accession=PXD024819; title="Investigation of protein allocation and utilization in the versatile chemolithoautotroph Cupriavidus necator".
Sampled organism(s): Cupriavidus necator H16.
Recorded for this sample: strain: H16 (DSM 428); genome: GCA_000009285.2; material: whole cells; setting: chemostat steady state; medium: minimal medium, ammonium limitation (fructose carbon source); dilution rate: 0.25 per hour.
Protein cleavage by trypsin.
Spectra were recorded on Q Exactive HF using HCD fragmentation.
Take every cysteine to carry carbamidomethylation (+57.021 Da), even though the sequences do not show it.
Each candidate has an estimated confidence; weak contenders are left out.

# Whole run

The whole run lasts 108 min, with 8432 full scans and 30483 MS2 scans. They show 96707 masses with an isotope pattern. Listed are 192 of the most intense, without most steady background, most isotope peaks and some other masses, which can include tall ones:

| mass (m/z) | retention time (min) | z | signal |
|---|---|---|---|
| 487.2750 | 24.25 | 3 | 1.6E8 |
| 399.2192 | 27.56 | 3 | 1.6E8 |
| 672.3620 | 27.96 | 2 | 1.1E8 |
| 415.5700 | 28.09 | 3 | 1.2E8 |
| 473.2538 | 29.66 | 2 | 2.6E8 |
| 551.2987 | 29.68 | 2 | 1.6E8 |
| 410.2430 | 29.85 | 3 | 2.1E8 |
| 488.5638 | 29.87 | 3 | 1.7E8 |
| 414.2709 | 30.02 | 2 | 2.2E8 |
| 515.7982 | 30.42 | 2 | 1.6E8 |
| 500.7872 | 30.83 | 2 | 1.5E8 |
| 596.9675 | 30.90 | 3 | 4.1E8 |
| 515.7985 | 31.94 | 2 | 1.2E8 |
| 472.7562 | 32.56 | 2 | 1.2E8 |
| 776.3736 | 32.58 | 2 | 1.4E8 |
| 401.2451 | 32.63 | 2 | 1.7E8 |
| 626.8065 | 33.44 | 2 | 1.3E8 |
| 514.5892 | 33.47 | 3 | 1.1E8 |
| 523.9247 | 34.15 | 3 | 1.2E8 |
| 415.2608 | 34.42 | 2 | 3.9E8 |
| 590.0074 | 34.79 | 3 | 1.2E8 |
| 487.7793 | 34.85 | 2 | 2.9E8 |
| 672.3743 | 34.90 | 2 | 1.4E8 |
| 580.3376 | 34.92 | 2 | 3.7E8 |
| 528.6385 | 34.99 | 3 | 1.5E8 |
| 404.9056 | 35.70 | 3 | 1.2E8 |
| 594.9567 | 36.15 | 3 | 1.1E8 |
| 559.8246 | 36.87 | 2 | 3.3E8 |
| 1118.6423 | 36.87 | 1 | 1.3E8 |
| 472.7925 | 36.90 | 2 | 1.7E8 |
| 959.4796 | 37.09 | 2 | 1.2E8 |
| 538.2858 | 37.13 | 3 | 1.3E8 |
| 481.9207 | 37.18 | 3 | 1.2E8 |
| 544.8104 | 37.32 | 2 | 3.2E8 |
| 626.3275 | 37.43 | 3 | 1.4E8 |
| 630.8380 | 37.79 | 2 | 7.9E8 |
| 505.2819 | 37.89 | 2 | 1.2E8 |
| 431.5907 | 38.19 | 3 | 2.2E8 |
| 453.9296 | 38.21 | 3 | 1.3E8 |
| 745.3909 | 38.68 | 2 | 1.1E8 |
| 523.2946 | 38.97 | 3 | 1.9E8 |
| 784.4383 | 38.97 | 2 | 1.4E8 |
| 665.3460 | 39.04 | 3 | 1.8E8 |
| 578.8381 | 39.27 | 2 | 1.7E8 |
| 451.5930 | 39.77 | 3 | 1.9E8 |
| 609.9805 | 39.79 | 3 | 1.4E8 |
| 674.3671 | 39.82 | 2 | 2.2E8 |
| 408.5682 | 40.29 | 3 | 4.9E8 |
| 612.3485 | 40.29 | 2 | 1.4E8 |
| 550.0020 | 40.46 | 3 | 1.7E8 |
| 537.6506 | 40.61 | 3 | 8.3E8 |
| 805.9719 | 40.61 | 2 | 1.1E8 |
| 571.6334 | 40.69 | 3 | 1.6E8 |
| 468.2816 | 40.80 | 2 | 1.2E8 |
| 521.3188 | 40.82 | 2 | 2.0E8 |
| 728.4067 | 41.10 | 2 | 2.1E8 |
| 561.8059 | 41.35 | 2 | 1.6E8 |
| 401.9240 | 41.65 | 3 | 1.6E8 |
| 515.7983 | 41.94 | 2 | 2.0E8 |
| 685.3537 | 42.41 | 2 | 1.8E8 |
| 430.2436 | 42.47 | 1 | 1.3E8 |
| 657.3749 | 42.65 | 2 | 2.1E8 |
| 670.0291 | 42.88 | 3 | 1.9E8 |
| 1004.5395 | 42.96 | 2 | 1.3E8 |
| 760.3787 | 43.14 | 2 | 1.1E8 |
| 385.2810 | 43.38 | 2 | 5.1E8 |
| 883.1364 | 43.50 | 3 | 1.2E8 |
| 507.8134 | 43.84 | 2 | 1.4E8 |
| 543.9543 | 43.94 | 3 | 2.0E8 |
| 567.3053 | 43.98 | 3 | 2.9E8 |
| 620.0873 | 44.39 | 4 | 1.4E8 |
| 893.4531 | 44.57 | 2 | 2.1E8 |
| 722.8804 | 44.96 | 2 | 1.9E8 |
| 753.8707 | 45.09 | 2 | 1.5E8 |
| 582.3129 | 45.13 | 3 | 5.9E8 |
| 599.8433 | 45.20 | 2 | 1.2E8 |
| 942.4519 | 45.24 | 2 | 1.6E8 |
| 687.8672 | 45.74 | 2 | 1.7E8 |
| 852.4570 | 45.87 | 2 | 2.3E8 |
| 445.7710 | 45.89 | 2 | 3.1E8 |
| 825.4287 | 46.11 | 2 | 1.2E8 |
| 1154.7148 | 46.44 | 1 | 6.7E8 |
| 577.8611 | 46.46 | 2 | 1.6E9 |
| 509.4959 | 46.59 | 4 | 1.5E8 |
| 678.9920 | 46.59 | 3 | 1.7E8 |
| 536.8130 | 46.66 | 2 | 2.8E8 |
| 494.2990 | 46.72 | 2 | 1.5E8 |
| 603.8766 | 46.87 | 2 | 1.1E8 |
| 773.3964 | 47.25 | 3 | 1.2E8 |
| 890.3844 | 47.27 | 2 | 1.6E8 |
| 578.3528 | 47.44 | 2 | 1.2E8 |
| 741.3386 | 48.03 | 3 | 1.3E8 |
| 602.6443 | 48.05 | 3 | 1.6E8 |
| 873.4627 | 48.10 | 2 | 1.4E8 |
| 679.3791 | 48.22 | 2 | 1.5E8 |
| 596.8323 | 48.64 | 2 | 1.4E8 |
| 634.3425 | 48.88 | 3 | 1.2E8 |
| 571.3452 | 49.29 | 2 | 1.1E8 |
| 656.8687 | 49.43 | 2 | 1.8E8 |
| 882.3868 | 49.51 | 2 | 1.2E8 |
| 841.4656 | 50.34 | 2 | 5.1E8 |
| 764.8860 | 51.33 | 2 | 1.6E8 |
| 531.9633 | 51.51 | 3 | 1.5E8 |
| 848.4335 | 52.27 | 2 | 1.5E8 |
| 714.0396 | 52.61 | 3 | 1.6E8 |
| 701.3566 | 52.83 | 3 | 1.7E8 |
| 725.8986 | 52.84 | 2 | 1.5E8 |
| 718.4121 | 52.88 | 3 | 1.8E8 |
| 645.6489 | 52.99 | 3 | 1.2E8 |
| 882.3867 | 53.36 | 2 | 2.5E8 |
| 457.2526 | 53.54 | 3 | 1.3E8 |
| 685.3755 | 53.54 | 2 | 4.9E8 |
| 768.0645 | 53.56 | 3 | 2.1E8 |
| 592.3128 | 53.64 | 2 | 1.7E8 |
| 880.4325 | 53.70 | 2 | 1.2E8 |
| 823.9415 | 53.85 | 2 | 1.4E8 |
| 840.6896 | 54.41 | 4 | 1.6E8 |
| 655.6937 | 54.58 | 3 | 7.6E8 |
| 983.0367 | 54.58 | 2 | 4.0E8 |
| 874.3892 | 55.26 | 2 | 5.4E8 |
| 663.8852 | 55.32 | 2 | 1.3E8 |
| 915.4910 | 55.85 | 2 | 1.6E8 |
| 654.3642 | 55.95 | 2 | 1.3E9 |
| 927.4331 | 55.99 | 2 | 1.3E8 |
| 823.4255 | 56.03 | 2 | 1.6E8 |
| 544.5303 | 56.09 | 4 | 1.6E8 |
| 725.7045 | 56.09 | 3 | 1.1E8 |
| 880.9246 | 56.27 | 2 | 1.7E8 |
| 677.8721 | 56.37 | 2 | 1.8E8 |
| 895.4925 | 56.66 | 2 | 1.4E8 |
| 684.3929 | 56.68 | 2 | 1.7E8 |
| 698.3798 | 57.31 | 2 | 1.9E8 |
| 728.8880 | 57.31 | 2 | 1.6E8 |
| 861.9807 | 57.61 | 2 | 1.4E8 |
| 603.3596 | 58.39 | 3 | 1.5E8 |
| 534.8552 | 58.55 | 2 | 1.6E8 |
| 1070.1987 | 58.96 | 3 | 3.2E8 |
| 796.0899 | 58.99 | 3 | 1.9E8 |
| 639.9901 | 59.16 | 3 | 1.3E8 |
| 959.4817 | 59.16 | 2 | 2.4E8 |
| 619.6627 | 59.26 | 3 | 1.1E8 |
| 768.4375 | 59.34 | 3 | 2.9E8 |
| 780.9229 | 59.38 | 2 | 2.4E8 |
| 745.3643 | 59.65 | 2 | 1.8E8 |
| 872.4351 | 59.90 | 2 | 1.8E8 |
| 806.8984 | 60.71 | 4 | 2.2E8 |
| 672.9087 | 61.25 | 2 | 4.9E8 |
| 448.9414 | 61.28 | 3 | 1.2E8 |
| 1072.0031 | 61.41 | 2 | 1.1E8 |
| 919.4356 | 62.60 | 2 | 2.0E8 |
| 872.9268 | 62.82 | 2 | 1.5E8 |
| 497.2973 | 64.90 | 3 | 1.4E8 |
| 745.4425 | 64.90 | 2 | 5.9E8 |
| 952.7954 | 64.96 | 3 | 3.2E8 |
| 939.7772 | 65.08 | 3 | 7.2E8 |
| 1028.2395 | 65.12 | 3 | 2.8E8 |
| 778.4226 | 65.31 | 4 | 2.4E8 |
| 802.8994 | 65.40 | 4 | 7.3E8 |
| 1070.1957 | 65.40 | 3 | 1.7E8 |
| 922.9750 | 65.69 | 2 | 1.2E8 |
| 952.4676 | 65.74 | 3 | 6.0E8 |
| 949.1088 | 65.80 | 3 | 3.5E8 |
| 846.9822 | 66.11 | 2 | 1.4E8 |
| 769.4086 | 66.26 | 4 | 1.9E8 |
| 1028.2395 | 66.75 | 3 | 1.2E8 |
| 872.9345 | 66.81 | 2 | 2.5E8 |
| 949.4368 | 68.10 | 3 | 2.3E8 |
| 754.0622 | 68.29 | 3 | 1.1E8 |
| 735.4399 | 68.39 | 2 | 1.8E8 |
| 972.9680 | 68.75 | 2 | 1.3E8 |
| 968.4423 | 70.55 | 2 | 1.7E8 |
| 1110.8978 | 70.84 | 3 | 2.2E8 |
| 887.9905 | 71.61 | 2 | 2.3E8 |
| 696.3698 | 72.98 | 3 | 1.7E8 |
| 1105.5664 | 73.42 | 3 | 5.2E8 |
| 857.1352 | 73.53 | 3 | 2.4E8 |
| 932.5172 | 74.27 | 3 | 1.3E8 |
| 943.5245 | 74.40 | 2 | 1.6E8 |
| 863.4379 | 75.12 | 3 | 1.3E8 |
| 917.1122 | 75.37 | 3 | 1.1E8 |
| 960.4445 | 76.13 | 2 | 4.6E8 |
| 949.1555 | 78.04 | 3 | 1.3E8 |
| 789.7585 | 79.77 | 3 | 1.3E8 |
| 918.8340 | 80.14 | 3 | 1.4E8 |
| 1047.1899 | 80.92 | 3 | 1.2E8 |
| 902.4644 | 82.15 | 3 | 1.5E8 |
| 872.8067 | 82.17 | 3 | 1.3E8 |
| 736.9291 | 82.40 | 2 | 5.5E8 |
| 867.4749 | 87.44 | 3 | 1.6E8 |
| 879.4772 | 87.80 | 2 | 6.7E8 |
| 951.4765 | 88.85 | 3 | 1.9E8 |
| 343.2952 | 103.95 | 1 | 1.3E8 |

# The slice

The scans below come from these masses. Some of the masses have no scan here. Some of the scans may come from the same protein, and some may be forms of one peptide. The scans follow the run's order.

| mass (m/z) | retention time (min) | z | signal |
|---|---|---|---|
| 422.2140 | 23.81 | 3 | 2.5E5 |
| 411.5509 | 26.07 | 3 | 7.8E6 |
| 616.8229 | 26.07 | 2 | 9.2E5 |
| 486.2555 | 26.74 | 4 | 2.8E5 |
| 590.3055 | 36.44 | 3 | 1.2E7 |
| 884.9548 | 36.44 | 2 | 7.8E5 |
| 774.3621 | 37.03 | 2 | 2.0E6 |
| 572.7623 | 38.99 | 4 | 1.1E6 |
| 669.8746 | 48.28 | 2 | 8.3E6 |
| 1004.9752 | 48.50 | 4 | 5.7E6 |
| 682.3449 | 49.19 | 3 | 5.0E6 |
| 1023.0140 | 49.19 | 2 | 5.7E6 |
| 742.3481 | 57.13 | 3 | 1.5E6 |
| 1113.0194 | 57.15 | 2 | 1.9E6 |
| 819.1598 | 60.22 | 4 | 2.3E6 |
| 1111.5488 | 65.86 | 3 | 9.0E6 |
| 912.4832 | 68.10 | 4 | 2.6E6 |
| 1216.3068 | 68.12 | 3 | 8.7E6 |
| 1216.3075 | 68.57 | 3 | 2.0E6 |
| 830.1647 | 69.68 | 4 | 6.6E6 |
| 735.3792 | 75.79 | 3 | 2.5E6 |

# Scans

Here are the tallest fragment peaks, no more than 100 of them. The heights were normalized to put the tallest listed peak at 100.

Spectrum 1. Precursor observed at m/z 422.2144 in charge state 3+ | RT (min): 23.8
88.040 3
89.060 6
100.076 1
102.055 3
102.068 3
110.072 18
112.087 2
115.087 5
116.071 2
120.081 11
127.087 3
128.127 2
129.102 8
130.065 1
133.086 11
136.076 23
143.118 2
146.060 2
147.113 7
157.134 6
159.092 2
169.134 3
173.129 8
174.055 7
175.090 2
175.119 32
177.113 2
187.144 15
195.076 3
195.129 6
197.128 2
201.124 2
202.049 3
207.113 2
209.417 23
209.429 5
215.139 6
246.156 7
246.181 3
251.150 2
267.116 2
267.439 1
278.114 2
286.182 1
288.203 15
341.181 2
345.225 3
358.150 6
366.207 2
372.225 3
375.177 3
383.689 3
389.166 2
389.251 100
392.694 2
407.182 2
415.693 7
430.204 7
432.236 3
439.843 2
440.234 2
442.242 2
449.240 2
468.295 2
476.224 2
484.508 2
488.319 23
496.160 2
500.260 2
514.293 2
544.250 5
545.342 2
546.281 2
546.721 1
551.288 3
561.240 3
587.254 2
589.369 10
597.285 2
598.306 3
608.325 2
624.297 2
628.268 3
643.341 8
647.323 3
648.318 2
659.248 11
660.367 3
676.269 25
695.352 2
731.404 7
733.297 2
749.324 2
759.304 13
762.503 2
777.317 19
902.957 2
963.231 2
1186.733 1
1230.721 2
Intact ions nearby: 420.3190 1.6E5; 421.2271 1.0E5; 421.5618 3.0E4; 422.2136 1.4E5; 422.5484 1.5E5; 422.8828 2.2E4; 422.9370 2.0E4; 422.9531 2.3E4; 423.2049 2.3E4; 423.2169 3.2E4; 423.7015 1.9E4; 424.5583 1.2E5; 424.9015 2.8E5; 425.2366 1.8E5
Suggested sequence: W[+31.9898]REGDTVTIR 0.90
Fragment annotation:
88.040  imm D
102.055  imm E
112.087  imm R-NH3
159.092  imm W
173.129  int(TV-CO)
175.119  y1
187.144  int(TI-CO)
195.129  y3²⁺
197.128  int(TI-H2O)
201.124  int(TV)
215.139  int(TI)
286.182  y5-H2O²⁺
288.203  y2
358.150  b2-NH3
372.225  y3-NH3
375.177  b2
389.166  b6²⁺
389.251  y3
476.224  a3
488.319  y4
561.240  b4
589.369  y5
659.248  b5-NH3
676.269  b5
749.324  a6
759.304  b6-H2O
777.317  b6

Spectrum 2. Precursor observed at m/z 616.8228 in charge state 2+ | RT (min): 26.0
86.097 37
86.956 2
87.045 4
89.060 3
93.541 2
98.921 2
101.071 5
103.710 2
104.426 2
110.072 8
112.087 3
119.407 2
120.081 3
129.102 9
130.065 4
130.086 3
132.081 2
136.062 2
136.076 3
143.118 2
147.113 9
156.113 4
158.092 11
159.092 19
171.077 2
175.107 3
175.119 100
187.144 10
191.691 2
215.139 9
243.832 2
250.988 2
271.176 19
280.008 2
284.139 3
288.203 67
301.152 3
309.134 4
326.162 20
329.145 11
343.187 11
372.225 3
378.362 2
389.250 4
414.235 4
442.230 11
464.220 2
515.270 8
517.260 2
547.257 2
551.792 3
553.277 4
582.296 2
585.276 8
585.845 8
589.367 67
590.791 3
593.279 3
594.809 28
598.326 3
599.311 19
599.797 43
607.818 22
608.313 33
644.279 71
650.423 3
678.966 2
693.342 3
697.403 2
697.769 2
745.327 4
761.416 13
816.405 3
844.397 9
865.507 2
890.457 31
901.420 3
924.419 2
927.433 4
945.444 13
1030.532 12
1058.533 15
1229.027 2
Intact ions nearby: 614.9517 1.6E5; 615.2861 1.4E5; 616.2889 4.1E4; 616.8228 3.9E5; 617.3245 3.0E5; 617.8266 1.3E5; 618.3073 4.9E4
Relative to scan 1, the neutral mass is about 31.99 Da lighter. Shared peaks include that scan's y1, y2, y3 and y5. Moved by the same mass: that scan's b2 to 343.187, b5 to 644.279, b6 to 745.327.
Suggested sequence: WREGDTVTIR 0.99
Fragment annotation:
86.097  imm L/I
112.087  imm R-NH3
158.092  y1-NH3
159.092  imm W
175.119  y1
187.144  int(TI-CO)
215.139  int(TI)
271.176  y2-NH3
288.203  y2
326.162  b2-NH3
343.187  b2
372.225  y3-NH3
389.250  y3
464.220  b8-H2O²⁺
515.270  y9-NH3²⁺
589.367  y5
607.818  p-H2O²⁺
608.313  p-NH3²⁺
644.279  b5
745.327  b6
761.416  y7
816.405  a7
844.397  b7
890.457  y8
927.433  b8-H2O
945.444  b8
1030.532  a9
1058.533  b9

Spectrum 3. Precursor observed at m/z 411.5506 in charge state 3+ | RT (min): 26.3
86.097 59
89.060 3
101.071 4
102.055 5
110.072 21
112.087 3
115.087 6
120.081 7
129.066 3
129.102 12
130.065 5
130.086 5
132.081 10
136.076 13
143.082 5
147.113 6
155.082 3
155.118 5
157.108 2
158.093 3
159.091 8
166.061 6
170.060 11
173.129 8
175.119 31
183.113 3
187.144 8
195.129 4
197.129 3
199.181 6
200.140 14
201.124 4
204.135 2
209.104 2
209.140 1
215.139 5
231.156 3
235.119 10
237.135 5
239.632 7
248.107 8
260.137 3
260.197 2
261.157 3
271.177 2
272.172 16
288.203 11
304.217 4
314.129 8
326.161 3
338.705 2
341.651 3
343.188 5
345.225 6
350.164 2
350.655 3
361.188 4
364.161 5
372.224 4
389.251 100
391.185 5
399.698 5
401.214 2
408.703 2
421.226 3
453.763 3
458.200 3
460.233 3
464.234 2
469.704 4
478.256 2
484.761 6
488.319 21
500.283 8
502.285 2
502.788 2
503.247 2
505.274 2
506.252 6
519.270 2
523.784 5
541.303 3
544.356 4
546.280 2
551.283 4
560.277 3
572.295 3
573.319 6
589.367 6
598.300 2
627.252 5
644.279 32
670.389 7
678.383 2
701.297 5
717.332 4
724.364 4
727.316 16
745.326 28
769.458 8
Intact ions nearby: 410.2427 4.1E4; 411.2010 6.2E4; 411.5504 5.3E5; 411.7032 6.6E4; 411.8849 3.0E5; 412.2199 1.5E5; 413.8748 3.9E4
Same neutral mass as scan 2, in a different charge state and at about the same time. Shared peaks include that scan's b2, b5, b6, y1, y2, y3 and y5.
Suggested sequence: WREGDTVTIR 0.99
Fragment annotation:
86.097  imm L/I
102.055  imm E
112.087  imm R-NH3
157.108  y1-H2O
158.093  y1-NH3
159.091  imm W
173.129  int(TV-CO)
175.119  y1
183.113  int(TV-H2O)
187.144  int(TI-CO)
195.129  y3²⁺
197.129  int(TI-H2O)
201.124  int(TV)
215.139  int(TI)
271.177  y2-NH3
288.203  y2
314.129  b5-NH3²⁺
326.161  b2-NH3
343.188  b2
364.161  b6-H2O²⁺
372.224  y3-NH3
389.251  y3
458.200  int(REGD)
488.319  y4
523.784  y9²⁺
589.367  y5
627.252  b5-NH3
644.279  b5
717.332  a6
727.316  b6-H2O
745.326  b6

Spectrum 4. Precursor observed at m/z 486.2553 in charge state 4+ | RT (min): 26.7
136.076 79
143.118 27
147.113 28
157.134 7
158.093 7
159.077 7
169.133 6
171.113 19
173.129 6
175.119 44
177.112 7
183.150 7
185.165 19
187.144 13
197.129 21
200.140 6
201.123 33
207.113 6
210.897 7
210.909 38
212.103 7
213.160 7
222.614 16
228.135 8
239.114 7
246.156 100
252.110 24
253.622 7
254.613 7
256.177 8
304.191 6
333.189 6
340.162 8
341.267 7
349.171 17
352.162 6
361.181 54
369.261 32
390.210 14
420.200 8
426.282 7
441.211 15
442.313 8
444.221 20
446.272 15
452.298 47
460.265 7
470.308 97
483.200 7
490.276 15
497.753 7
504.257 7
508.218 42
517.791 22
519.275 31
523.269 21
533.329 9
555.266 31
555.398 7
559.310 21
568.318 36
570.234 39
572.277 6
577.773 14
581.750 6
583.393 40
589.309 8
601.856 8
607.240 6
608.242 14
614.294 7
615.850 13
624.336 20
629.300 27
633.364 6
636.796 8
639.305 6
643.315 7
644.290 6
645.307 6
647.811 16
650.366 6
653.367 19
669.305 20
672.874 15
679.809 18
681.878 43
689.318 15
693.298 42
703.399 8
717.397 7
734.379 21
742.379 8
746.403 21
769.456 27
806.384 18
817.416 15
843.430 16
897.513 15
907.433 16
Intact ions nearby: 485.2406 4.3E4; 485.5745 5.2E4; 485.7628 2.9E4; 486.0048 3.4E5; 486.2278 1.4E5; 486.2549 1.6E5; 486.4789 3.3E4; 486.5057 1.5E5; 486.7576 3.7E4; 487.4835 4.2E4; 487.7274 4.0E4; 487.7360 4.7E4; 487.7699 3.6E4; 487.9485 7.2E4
Suggested sequence: RVLTLADQHTIGGAM[+15.9949]DAR as its M+1 isotope 0.99
Fragment annotation:
143.118  int(IG-CO)
158.093  y1-NH3
171.113  int(IG)
175.119  y1
185.165  int(VL-CO)
213.160  int(VL)
222.614  y4-CH4SO²⁺
228.135  int(IGG)
239.114  int(HT)
246.156  y2
254.613  y4²⁺
256.177  b2
341.267  a3
361.181  y3
369.261  b3
442.313  a4
444.221  y4-CH4SO
452.298  b4-H2O
470.308  b4
508.218  y4
517.791  b9²⁺
555.398  a5
559.310  b10-H2O²⁺
568.318  b10²⁺
572.277  y6-CH4SO
577.773  y11-H2O²⁺
583.393  b5
615.850  b11-H2O²⁺
629.300  y7-CH4SO
644.290  y12²⁺
647.811  y13-CH4SO²⁺
653.367  b12²⁺
672.874  b13-H2O²⁺
679.809  y13²⁺
681.878  b13²⁺
693.298  y7
717.397  b14²⁺
742.379  y8-CH4SO
769.456  b7
806.384  y8
843.430  y9-CH4SO
897.513  b8
907.433  y9

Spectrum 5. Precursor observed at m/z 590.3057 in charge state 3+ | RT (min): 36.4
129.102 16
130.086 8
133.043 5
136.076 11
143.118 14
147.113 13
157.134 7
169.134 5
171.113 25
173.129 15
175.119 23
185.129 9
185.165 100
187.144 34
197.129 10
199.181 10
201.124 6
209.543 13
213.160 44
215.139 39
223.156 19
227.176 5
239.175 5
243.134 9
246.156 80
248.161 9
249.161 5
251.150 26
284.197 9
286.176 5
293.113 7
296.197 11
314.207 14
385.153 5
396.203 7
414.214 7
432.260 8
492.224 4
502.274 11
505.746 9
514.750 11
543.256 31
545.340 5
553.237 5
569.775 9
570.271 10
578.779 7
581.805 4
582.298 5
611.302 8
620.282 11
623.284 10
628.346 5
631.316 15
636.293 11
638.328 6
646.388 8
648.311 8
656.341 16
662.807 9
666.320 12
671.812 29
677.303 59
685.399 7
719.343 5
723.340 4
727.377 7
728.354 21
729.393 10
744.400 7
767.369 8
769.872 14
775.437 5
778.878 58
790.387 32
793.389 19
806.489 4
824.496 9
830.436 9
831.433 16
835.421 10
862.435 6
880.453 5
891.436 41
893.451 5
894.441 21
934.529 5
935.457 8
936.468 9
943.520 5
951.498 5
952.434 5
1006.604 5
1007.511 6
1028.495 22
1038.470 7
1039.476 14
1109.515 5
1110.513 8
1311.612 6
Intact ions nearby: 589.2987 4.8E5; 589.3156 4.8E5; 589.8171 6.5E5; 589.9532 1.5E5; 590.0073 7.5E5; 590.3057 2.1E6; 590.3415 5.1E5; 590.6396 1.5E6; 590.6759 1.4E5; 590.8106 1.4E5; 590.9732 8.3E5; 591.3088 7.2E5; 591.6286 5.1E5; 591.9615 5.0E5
Suggested sequence: VLTLADQHTIGGAMDAR 0.99
Fragment annotation:
143.118  int(IG-CO)
157.134  int(LA-CO)
171.113  int(IG)
175.119  y1
185.129  int(LA)
185.165  a2
187.144  int(LT-CO)
197.129  int(LT-H2O)
213.160  b2
215.139  int(LT)
246.156  y2
286.176  int(TLA)
296.197  b3-H2O
314.207  b3
492.224  y4
505.746  y10-H2O²⁺
514.750  y10²⁺
569.775  y11-H2O²⁺
570.271  y11-NH3²⁺
578.779  y11²⁺
620.282  y6
636.293  y12²⁺
662.807  y13-H2O²⁺
671.812  y13²⁺
677.303  y7
719.343  y14-H2O²⁺
728.354  y14²⁺
769.872  y15-H2O²⁺
778.878  y15²⁺
790.387  y8
835.421  y16²⁺
891.436  y9
1028.495  y10
Likely co-fragmented peptide: LLARPTATLSLEAQQR, charge 3, m/z 590.01; its peaks: b2 227.176, y4 502.274, y5 631.316, y6 744.400, b8 824.496, y7 831.433

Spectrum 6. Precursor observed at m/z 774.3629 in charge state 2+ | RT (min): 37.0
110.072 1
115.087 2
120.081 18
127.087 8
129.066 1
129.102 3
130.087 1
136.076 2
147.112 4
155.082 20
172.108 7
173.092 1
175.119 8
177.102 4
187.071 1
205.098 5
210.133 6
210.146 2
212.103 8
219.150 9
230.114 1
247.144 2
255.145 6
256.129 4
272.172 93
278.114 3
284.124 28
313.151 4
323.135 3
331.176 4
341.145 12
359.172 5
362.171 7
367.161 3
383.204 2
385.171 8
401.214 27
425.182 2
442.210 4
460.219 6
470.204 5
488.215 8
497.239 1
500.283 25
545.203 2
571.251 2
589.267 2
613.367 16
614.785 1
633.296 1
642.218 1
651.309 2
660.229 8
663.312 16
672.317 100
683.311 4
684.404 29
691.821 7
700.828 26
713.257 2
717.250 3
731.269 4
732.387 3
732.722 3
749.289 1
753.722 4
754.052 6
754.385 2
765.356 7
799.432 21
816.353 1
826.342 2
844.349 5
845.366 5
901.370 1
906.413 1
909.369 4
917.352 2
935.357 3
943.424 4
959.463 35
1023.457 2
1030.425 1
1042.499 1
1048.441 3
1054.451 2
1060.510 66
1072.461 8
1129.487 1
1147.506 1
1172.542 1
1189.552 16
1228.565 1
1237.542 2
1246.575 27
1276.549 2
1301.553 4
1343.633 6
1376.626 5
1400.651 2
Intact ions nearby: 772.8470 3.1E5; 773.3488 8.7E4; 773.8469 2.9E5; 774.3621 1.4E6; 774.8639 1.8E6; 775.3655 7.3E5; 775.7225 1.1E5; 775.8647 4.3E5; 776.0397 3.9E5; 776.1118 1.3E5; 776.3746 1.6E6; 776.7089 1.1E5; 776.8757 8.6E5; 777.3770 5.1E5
Suggested sequence: FGPGETCDAIVEPR 0.99
Fragment annotation:
120.081  imm F
127.087  int(GP-CO)
155.082  int(GP)
175.119  y1
177.102  a2
187.071  int(GE)
205.098  b2
212.103  int(GPG)
255.145  y2-NH3
272.172  y2
284.124  int(PGE)
331.176  a4
341.145  int(GPGE)
359.172  b4
383.204  y3-H2O
385.171  int(PGET)
401.214  y3
460.219  a5
470.204  b5-H2O
488.215  b5
500.283  y4
545.203  int(PGETC)
571.251  b6-H2O
589.267  b6
613.367  y5
614.785  y11-H2O²⁺
660.229  int(PGETCD)
663.312  y12-H2O²⁺
672.317  y12²⁺
684.404  y6
691.821  y13-H2O²⁺
700.828  y13²⁺
749.289  b7
765.356  p-H2O²⁺
799.432  y7
917.352  b9-H2O
935.357  b9
959.463  y8
1030.425  b10-H2O
1042.499  y9-H2O
1048.441  b10
1060.510  y9
1147.506  b11
1189.552  y10
1228.565  y11-H2O
1246.575  y11
1276.549  b12
1343.633  y12
1400.651  y13

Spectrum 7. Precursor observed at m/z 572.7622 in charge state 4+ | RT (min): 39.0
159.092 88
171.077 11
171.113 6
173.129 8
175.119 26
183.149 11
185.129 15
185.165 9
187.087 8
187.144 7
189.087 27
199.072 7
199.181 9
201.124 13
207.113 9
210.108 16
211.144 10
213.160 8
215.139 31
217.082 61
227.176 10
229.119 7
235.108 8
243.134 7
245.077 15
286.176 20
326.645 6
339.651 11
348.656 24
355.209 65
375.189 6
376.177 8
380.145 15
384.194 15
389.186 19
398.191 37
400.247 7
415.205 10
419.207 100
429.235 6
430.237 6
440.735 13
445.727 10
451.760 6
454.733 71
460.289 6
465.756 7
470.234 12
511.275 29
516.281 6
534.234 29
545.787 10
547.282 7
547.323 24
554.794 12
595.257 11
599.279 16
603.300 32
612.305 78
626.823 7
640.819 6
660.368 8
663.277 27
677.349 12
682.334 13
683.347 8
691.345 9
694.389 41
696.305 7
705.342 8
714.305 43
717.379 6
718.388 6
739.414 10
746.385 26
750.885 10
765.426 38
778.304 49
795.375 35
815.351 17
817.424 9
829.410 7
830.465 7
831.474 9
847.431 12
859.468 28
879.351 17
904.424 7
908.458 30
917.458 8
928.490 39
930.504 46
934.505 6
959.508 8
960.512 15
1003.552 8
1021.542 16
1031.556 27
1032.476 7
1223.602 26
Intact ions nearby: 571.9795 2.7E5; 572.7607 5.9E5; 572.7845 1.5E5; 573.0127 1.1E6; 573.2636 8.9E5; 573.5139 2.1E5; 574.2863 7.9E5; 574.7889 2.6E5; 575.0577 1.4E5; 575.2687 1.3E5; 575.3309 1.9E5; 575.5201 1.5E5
Suggested sequence: ADRDHTVLLSDWTDEDPM[+15.9949]R 0.99
Fragment annotation:
159.092  imm W
173.129  int(TV-CO)
175.119  y1
185.165  int(VL-CO)
189.087  int(TD-CO)
199.072  int(TD-H2O)
199.181  int(LL-CO)
201.124  int(TV)
210.108  y3²⁺
213.160  int(VL)
217.082  int(TD)
227.176  int(LL)
245.077  int(DE)
339.651  b6-H2O²⁺
348.656  b6²⁺
355.209  y3-CH4SO
389.186  b7-H2O²⁺
398.191  b7²⁺
419.207  y3
429.235  int(LLSD)
445.727  b8-H2O²⁺
454.733  b8²⁺
470.234  y4-CH4SO
511.275  b9²⁺
534.234  y4
545.787  b10-H2O²⁺
554.794  b10²⁺
595.257  b5
599.279  y5-CH4SO
603.300  b11-H2O²⁺
612.305  b11²⁺
663.277  y5
696.305  b6
705.342  b12²⁺
714.305  y6-CH4SO
778.304  y6
795.375  b7
815.351  y7-CH4SO
879.351  y7
908.458  b8
1021.542  b9
1223.602  b11

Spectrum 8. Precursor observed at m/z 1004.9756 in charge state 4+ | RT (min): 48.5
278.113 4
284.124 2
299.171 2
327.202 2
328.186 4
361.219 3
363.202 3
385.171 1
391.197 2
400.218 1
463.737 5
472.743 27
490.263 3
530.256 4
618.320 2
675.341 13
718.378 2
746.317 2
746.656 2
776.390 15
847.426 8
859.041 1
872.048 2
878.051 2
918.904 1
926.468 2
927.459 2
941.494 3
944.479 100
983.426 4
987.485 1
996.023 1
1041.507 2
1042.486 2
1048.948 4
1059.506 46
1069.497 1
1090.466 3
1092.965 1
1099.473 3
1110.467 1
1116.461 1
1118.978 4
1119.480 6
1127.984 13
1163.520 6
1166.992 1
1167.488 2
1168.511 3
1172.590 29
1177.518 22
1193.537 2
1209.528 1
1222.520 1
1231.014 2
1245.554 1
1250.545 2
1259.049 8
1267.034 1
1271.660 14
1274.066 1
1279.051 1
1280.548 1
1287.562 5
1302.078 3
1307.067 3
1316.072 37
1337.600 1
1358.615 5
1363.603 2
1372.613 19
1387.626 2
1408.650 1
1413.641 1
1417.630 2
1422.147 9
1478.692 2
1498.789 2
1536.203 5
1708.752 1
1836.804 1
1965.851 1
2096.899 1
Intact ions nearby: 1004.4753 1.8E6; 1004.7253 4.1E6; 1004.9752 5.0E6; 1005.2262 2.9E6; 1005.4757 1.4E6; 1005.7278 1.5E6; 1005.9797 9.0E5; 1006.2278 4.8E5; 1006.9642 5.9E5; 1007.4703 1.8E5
Suggested sequence: VAQTGSYWYHSHSGFQEMTGVYGGIVIDPATGQESVR as its M+2 isotope 0.99
Fragment annotation:
278.113  int(YGG)
284.124  int(DPA)
299.171  b3
327.202  int(GGIV)
328.186  int(VID)
361.219  y3
385.171  int(DPAT)
391.197  int(YGGI)
400.218  b4
463.737  y9-H2O²⁺
472.743  y9²⁺
490.263  y4
530.256  y10²⁺
618.320  y5
675.341  y6
776.390  y7
847.426  y8
918.904  b16²⁺
926.468  y9-H2O
927.459  y9-NH3
944.479  y9
983.426  b17²⁺
1042.486  y10-NH3
1048.948  b18²⁺
1059.506  y10
1090.466  b19-H2O²⁺
1099.473  b19²⁺
1118.978  b20-H2O²⁺
1119.480  b20-NH3²⁺
1127.984  b20²⁺
1168.511  b21-H2O²⁺
1172.590  y11
1177.518  b21²⁺
1193.537  b10
1250.545  b22-NH3²⁺
1259.049  b22²⁺
1271.660  y12
1279.051  b23-NH3²⁺
1287.562  b23²⁺
1307.067  b24-H2O²⁺
1316.072  b24²⁺
1363.603  b25-H2O²⁺
1372.613  b25²⁺
1413.641  b26-NH3²⁺
1417.630  b12
1422.147  b26²⁺
1478.692  b27²⁺
1498.789  y15
1536.203  b28²⁺
1708.752  b15
1836.804  b16
1965.851  b17
2096.899  b18

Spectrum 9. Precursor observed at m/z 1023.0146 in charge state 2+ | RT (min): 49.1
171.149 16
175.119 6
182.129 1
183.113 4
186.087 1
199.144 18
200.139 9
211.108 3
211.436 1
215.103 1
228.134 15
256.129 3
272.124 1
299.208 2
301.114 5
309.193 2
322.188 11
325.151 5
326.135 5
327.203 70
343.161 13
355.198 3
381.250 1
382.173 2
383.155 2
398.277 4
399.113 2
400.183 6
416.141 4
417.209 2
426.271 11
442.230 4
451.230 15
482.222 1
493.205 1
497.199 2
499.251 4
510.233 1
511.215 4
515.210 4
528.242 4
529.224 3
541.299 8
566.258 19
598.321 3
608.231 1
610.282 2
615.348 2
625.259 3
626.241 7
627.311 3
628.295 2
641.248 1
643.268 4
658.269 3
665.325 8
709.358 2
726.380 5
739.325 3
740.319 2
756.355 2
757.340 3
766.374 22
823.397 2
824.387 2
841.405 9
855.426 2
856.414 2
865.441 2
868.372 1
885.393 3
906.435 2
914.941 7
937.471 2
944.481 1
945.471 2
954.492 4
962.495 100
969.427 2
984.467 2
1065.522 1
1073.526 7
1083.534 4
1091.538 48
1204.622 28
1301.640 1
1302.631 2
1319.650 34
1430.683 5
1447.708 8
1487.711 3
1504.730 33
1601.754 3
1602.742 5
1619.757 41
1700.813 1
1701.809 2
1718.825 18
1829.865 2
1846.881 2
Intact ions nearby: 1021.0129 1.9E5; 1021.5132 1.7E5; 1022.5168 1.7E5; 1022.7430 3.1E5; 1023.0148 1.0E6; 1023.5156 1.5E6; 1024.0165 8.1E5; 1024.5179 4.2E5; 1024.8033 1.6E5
Suggested sequence: VVQVDGQDIEPVTVDEFR 0.99
Fragment annotation:
171.149  a2
175.119  y1
186.087  int(GQ)
199.144  b2
200.139  int(VQ-CO)
215.103  int(VD)
228.134  int(VQ)
272.124  int(VDG)
299.208  a3
301.114  int(DGQ)
309.193  b3-H2O
322.188  y2
327.203  b3
343.161  int(QVD)
398.277  a4
400.183  int(QVDG)
416.141  int(DGQD)
426.271  b4
442.230  int(VQVD)
451.230  y3
541.299  b5
566.258  y4
598.321  b6
665.325  y5
709.358  b7-NH3
726.380  b7
766.374  y6
823.397  b8-H2O
824.387  b8-NH3
841.405  b8
865.441  y7
914.941  y16-H2O²⁺
937.471  b9-NH3
944.481  y8-H2O
945.471  y8-NH3
954.492  b9
962.495  y8
1065.522  b10-H2O
1073.526  y9-H2O
1083.534  b10
1091.538  y9
1204.622  y10
1301.640  y11-H2O
1302.631  y11-NH3
1319.650  y11
1430.683  y12-NH3
1447.708  y12
1487.711  y13-NH3
1504.730  y13
1601.754  y14-H2O
1602.742  y14-NH3
1619.757  y14
1700.813  y15-H2O
1701.809  y15-NH3
1718.825  y15
1829.865  y16-NH3
1846.881  y16

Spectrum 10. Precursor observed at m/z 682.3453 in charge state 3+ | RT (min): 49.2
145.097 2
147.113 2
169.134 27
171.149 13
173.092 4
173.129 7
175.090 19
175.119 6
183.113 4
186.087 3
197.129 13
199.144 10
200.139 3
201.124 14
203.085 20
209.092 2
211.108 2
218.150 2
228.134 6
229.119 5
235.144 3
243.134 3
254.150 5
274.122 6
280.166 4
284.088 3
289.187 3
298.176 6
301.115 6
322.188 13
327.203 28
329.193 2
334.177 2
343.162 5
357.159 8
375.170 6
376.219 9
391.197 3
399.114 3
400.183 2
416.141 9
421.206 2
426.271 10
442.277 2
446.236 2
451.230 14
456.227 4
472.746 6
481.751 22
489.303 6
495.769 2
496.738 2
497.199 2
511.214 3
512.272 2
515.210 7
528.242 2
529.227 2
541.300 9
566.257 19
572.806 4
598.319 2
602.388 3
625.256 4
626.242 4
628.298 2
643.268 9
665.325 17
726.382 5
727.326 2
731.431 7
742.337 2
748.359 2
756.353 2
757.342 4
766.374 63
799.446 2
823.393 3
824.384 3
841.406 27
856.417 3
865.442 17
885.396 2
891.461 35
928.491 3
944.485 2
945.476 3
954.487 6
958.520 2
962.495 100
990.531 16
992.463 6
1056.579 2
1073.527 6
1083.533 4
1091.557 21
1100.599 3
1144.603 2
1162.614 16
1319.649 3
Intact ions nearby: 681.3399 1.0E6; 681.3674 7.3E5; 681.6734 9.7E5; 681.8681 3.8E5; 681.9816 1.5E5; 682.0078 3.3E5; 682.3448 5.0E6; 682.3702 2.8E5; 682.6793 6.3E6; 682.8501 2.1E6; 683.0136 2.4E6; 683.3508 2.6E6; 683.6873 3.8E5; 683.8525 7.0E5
Same neutral mass as scan 9, in a different charge state and at about the same time. The peaks in common include that scan's y2, y3, y4, y5, y6, y7, y8 and y11.
Suggested sequence: VVQVDGQDIEPVTVDEFR 0.99
Fragment annotation:
169.134  int(PV-CO)
171.149  a2
173.129  int(VT-CO)
175.119  y1
183.113  int(VT-H2O)
186.087  int(GQ)
197.129  int(PV)
199.144  b2
200.139  int(VQ-CO)
201.124  int(VT)
228.134  int(VQ)
229.119  int(DI)
243.134  int(IE)
280.166  int(PVT-H2O)
298.176  int(PVT)
301.115  int(DGQ)
322.188  y2
327.203  b3
343.162  int(QVD)
400.183  int(QVDG)
416.141  int(DGQD)
426.271  b4
451.230  y3
472.746  y8-H2O²⁺
481.751  y8²⁺
512.272  int(PVTVD)
541.300  b5
566.257  y4
598.319  b6
665.325  y5
726.382  b7
748.359  y6-H2O
766.374  y6
823.393  b8-H2O
824.384  b8-NH3
841.406  b8
865.442  y7
944.485  y8-H2O
945.476  y8-NH3
954.487  b9
962.495  y8
1073.527  y9-H2O
1083.533  b10
1319.649  y11

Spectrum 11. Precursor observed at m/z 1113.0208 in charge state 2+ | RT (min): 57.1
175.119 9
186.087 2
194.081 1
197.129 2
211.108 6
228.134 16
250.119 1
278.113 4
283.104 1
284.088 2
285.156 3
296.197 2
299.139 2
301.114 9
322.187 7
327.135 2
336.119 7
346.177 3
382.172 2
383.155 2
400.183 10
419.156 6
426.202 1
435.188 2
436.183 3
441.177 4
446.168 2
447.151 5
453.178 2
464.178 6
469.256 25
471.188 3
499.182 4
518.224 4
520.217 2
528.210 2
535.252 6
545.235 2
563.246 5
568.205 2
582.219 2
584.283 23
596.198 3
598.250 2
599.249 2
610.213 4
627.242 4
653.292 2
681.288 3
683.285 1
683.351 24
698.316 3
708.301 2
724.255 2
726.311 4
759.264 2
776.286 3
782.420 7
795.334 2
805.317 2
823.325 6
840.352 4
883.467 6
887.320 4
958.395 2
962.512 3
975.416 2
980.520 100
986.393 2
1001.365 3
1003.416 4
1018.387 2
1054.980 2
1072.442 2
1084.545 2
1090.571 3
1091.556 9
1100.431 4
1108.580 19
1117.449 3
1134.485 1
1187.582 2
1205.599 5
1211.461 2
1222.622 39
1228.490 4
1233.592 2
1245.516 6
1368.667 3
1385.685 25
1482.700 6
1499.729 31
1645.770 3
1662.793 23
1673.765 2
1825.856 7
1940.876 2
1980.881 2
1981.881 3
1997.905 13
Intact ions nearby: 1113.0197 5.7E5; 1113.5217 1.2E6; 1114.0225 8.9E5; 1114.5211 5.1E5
Suggested sequence: VQGDYYNYNQPTVVDFFR 0.99
Fragment annotation:
175.119  y1
186.087  int(QG)
211.108  b2-NH3
228.134  b2
250.119  int(YN-CO)
278.113  int(YN)
285.156  b3
299.139  int(YY-CO)
301.114  int(QGD)
322.187  y2
327.135  int(YY)
336.119  int(GDY)
382.172  b4-H2O
383.155  b4-NH3
400.183  b4
441.177  int(YYN)
464.178  int(QGDY)
469.256  y3
499.182  int(GDYY)
520.217  int(NYNQ)
535.252  a5
545.235  b5-H2O
563.246  b5
584.283  y4
683.351  y5
698.316  a6
708.301  b6-H2O
726.311  b6
782.420  y6
823.325  b7-NH3
840.352  b7
883.467  y7
962.512  y8-H2O
975.416  a8
980.520  y8
986.393  b8-NH3
1003.416  b8
1054.980  y17-NH3²⁺
1090.571  y9-H2O
1091.556  y9-NH3
1100.431  b9-NH3
1108.580  y9
1117.449  b9
1205.599  y10-NH3
1222.622  y10
1228.490  b10-NH3
1245.516  b10
1368.667  y11-NH3
1385.685  y11
1482.700  y12-NH3
1499.729  y12
1645.770  y13-NH3
1662.793  y13
1825.856  y14
1940.876  y15
1980.881  y16-NH3
1981.881  y16-NH3 isotope
1997.905  y16

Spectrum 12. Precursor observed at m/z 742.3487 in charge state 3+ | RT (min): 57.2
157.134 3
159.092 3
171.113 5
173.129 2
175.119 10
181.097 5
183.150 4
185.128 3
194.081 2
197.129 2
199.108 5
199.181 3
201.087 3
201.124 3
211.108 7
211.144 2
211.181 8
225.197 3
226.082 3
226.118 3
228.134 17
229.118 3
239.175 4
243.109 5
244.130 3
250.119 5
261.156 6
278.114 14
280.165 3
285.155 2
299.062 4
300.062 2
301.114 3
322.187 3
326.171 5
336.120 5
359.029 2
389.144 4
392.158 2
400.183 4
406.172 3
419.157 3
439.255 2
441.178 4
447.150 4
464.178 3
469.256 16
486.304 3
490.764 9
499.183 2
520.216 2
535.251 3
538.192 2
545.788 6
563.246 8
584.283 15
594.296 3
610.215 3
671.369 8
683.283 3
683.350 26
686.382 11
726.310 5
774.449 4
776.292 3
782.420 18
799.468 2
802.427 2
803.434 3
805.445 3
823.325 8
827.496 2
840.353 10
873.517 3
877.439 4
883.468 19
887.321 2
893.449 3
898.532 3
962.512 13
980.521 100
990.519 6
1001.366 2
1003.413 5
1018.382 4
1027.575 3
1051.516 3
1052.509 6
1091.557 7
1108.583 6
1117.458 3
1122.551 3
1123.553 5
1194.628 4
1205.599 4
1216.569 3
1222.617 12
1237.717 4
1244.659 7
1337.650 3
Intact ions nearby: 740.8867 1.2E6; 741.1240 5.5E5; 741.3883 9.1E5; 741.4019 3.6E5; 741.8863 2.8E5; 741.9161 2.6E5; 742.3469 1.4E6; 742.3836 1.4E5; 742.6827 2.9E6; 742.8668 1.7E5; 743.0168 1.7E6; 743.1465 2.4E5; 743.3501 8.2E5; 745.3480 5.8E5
The same neutral mass as scan 11, in a different charge state and at about the same time. Recurring here: that scan's y3, y4, y5, y6, y7, y8, y9 and y10.
Suggested sequence: VQGDYYNYNQPTVVDFFR 0.99
Fragment annotation:
171.113  int(PT-CO)
173.129  int(TV-CO)
175.119  y1
181.097  int(PT-H2O)
199.108  int(PT)
201.124  int(TV)
211.108  b2-NH3
226.118  int(QP)
228.134  b2
243.109  int(NQ)
250.119  int(YN-CO)
278.114  int(YN)
285.155  b3
301.114  int(QGD)
322.187  y2
336.120  int(GDY)
392.158  int(NYN)
400.183  b4
406.172  int(YNQ)
441.178  int(YYN)
464.178  int(QGDY)
469.256  y3
490.764  y8²⁺
499.183  int(GDYY)
520.216  int(NYNQ)
535.251  a5
545.788  y9-H2O²⁺
563.246  b5
584.283  y4
683.350  y5
726.310  b6
782.420  y6
823.325  b7-NH3
840.353  b7
883.468  y7
962.512  y8-H2O
980.521  y8
1003.413  b8
1091.557  y9-NH3
1108.583  y9
1117.458  b9
1205.599  y10-NH3
1222.617  y10

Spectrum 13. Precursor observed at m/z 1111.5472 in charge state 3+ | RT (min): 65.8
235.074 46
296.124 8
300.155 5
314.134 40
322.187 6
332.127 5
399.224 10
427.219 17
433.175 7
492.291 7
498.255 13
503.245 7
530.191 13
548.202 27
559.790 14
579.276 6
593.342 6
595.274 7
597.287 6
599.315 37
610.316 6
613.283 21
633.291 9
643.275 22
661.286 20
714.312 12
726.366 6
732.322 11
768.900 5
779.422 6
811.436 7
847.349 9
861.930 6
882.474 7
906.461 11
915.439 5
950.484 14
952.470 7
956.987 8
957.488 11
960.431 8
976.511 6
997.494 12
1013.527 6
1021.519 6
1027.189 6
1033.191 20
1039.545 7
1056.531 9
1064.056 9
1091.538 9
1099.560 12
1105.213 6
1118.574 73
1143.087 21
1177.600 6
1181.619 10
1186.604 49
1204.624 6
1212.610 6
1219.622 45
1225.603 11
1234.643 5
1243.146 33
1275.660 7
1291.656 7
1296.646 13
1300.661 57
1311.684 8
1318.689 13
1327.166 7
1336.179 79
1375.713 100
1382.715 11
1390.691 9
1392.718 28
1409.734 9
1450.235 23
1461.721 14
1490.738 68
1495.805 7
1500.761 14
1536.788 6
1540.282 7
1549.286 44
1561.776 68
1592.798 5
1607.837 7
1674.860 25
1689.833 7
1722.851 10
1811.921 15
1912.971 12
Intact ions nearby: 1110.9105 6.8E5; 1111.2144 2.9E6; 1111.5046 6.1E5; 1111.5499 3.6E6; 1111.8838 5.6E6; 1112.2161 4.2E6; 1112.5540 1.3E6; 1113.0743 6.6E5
Suggested sequence: M[+15.9949]SPTDLADLSSATLTHLAN[+0.9840]GVTPAGNWTGLFR as its M+1 isotope 0.90
Fragment annotation:
235.074  b2
296.124  int(PTD-H2O)
300.155  int(DLA)
314.134  int(PTD)
322.187  y2
332.127  b3
427.219  int(PTDL)
433.175  b4
492.291  y4
498.255  int(PTDLA)
530.191  b5-H2O
548.202  b5
559.790  y10²⁺
593.342  y5
597.287  b6-CH4SO
610.316  y11²⁺
613.283  int(PTDLAD)
633.291  a6
643.275  b6-H2O
661.286  b6
714.312  b7-H2O
732.322  b7
779.422  y6
847.349  b8
906.461  y17²⁺
950.484  y8
956.987  y18²⁺
957.488  y18²⁺ isotope
960.431  b9
1013.527  y19²⁺
1021.519  y9
1033.191  y30³⁺
1064.056  y20²⁺
1105.213  p-H2O³⁺
1118.574  y10
1143.087  y22²⁺
1177.600  y23-H2O²⁺
1186.604  y23²⁺
1219.622  y11
1234.643  y24-NH3²⁺
1243.146  y24²⁺
1291.656  y25-H2O²⁺
1300.661  y25²⁺
1318.689  y12
1327.166  y26-H2O²⁺
1336.179  y26²⁺
1375.713  y13
1392.718  y27²⁺
1450.235  y28²⁺
1490.738  y14
1500.761  y29²⁺
1540.282  y30-H2O²⁺
1549.286  y30²⁺
1561.776  y15
1592.798  y31²⁺
1674.860  y16
1811.921  y17
1912.971  y18

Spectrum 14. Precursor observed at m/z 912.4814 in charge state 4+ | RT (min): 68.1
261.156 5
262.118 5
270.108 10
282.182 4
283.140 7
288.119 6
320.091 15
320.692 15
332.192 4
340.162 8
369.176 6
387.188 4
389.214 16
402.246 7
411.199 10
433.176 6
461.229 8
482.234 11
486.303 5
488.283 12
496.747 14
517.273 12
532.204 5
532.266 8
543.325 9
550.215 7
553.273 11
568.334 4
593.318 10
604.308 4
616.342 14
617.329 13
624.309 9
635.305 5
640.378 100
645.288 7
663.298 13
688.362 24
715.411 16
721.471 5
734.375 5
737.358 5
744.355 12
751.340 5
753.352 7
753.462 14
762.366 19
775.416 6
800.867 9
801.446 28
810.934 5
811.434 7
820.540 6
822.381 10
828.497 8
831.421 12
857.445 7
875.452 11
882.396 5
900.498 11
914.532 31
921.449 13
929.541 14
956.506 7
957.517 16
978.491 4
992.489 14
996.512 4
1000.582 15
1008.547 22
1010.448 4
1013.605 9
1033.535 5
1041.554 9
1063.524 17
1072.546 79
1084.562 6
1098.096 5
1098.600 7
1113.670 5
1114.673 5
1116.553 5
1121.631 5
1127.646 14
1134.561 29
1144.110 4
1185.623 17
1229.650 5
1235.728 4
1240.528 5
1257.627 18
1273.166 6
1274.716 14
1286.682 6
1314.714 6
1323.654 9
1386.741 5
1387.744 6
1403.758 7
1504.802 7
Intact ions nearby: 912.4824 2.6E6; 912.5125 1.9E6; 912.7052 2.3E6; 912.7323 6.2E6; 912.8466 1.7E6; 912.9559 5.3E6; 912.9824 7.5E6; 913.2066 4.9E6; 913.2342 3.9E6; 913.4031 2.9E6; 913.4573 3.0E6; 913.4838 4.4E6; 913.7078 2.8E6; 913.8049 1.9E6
Suggested sequence: GTEFDLVIGESLVNFTGKPAIATTIN[+0.9840]GM[+15.9949]LPGPTLR 0.90
Fragment annotation:
270.108  b3-H2O
282.182  int(PAI)
288.119  b3
320.091  int(N[+0.9840]GM[+15.9949])
320.692  y6²⁺
387.188  int(IGES)
433.176  int(IN[+0.9840]GM[+15.9949])
486.303  y4
532.204  b5-H2O
543.325  y5
550.215  b5
593.318  y11²⁺
635.305  a6
640.378  y6
645.288  b6-H2O
663.298  b6
734.375  a7
744.355  b7-H2O
753.462  y7
762.366  b7
857.445  b8-H2O
875.452  b8
900.498  y8
957.517  y9
1008.547  y10-CH4SO
1072.546  y10
1121.631  y11-CH4SO
1144.110  y22²⁺
1185.623  y11
1286.682  y12
1386.741  y27²⁺

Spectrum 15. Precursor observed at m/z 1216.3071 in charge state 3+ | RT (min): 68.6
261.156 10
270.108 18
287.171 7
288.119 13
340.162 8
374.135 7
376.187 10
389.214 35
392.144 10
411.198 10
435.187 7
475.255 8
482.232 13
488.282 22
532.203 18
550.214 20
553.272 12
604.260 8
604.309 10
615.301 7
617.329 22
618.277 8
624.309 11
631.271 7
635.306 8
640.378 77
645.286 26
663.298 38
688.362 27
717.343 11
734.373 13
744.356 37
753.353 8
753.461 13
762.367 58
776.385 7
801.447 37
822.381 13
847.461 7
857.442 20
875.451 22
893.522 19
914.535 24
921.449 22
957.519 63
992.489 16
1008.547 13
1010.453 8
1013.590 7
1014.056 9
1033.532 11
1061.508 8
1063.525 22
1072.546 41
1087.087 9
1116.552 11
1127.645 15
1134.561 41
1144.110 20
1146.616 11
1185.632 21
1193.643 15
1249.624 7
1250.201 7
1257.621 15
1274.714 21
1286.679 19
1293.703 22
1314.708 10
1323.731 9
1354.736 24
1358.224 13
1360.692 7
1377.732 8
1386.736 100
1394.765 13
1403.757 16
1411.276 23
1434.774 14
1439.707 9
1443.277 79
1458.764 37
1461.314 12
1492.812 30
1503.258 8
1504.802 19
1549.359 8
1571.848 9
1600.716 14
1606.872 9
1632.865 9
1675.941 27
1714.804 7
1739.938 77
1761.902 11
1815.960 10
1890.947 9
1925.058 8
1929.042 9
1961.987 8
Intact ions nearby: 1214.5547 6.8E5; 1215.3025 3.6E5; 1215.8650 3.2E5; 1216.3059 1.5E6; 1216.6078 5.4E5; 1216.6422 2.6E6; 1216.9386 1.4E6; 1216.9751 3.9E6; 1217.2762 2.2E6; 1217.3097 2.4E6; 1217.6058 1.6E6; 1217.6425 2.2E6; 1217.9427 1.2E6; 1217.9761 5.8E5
Same neutral mass as scan 14, in a different charge state and at about the same time. Recurring here: that scan's y6, y7, y9, y10, y11, y12, y22²⁺ and y27²⁺.
Suggested sequence: GTEFDLVIGESLVNFTGKPAIATTIN[+0.9840]GM[+15.9949]LPGPTLR 0.99
Fragment annotation:
270.108  b3-H2O
287.171  int(TGK)
288.119  b3
374.135  int(EFD-H2O)
376.187  int(FDL)
392.144  int(EFD)
435.187  b4
475.255  int(FDLV)
532.203  b5-H2O
550.214  b5
635.306  a6
640.378  y6
645.286  b6-H2O
663.298  b6
734.373  a7
744.356  b7-H2O
753.461  y7
762.367  b7
847.461  a8
857.442  b8-H2O
875.451  b8
893.522  y9-CH4SO
957.519  y9
1008.547  y10-CH4SO
1061.508  b10
1072.546  y10
1087.087  y21²⁺
1144.110  y22²⁺
1185.632  y11
1193.643  y23²⁺
1286.679  y12
1293.703  y25²⁺
1323.731  y13-CH4SO
1354.736  y27-CH4SO²⁺
1358.224  y26²⁺
1360.692  b13
1377.732  y27-H2O²⁺
1386.736  y27²⁺
1394.765  y14-CH4SO
1411.276  y28-CH4SO²⁺
1434.774  y28-NH3²⁺
1443.277  y28²⁺
1458.764  y14
1492.812  y29²⁺
1549.359  y30²⁺
1571.848  y15
1606.872  y31²⁺
1675.941  y17-CH4SO
1739.938  y17
1890.947  b18-NH3
1925.058  y19

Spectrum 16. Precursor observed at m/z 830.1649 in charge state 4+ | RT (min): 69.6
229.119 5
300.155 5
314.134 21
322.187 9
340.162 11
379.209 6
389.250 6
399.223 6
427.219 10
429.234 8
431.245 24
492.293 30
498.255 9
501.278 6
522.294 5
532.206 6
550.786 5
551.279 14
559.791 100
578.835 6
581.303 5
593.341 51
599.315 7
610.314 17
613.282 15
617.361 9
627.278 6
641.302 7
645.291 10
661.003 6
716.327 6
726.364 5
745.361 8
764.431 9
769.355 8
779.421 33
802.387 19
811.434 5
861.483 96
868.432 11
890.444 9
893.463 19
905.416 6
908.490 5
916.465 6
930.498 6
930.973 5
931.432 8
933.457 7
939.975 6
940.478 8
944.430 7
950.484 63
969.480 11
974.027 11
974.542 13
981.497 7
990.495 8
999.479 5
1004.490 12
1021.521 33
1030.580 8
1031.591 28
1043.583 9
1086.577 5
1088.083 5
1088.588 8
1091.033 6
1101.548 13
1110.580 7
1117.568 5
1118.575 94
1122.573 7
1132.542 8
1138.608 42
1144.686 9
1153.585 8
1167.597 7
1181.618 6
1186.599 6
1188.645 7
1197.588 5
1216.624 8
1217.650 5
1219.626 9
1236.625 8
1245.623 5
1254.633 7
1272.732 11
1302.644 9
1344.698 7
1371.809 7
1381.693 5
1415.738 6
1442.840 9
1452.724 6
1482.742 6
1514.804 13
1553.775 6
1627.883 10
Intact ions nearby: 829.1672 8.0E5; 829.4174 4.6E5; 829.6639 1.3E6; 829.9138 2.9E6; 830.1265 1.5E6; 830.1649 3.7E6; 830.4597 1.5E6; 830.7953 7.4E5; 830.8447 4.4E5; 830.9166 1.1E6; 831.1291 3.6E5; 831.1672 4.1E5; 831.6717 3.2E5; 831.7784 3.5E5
Suggested sequence: MSPTDLADLSSATLTHLAN[+0.9840]GVTPAGNWTGLFR as its M+2 isotope 0.90
Fragment annotation:
229.119  int(DL)
300.155  int(DLA)
314.134  int(PTD)
322.187  y2
340.162  int(PAGN)
427.219  int(PTDL)
492.293  y4
498.255  int(PTDLA)
532.206  b5
550.786  y10-H2O²⁺
551.279  y10-NH3²⁺
559.791  y10²⁺
593.341  y5
610.314  y11²⁺
613.282  int(PTDLAD)
627.278  b6-H2O
645.291  b6
716.327  b7
779.421  y6
893.463  y7
933.457  y8-NH3
944.430  b9
950.484  y8
999.479  b20²⁺
1004.490  y9-NH3
1021.521  y9
1101.548  y10-NH3
1118.575  y10
1186.599  y23²⁺
1219.626  y11

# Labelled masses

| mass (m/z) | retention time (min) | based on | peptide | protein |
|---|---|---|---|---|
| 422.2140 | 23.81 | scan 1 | W[+31.9898]REGDTVTIR | copA |
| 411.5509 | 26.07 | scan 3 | WREGDTVTIR | copA |
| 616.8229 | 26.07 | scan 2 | WREGDTVTIR | copA |
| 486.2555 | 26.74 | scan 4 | RVLTLADQHTIGGAM[+15.9949]DAR as its M+1 isotope | copA |
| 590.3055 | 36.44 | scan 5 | VLTLADQHTIGGAMDAR | copA |
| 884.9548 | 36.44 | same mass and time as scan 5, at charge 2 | VLTLADQHTIGGAMDAR | copA |
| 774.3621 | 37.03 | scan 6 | FGPGETCDAIVEPR | copA |
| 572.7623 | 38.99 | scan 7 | ADRDHTVLLSDWTDEDPM[+15.9949]R | copA |
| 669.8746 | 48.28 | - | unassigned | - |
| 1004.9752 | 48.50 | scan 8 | VAQTGSYWYHSHSGFQEMTGVYGGIVIDPATGQESVR as its M+2 isotope | copA |
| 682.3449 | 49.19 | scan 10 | VVQVDGQDIEPVTVDEFR | copA |
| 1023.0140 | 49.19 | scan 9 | VVQVDGQDIEPVTVDEFR | copA |
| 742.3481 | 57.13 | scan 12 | VQGDYYNYNQPTVVDFFR | copA |
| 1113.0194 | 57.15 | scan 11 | VQGDYYNYNQPTVVDFFR | copA |
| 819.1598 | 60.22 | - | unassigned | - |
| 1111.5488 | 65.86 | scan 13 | M[+15.9949]SPTDLADLSSATLTHLAN[+0.9840]GVTPAGNWTGLFR as its M+1 isotope | copA |
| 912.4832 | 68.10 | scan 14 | GTEFDLVIGESLVNFTGKPAIATTIN[+0.9840]GM[+15.9949]LPGPTLR | copA |
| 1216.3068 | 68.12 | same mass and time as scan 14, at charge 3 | GTEFDLVIGESLVNFTGKPAIATTIN[+0.9840]GM[+15.9949]LPGPTLR | copA |
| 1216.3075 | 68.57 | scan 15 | GTEFDLVIGESLVNFTGKPAIATTIN[+0.9840]GM[+15.9949]LPGPTLR | copA |
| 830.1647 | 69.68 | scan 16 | MSPTDLADLSSATLTHLAN[+0.9840]GVTPAGNWTGLFR as its M+2 isotope | copA |
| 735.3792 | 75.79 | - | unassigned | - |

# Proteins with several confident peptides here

- Scans 1, 2, 3, 4, 5, 6, 7, 8, 9, 10, 11, 12, 13, 14, 15 and 16: 10 peptides of Copper resistance protein A, multi-copper oxidase (copA, Q0JZ57). These scans cover residues 64-108, 153-208, 215-232, 254-285, 314-345 and 479-496 of its 614 residues.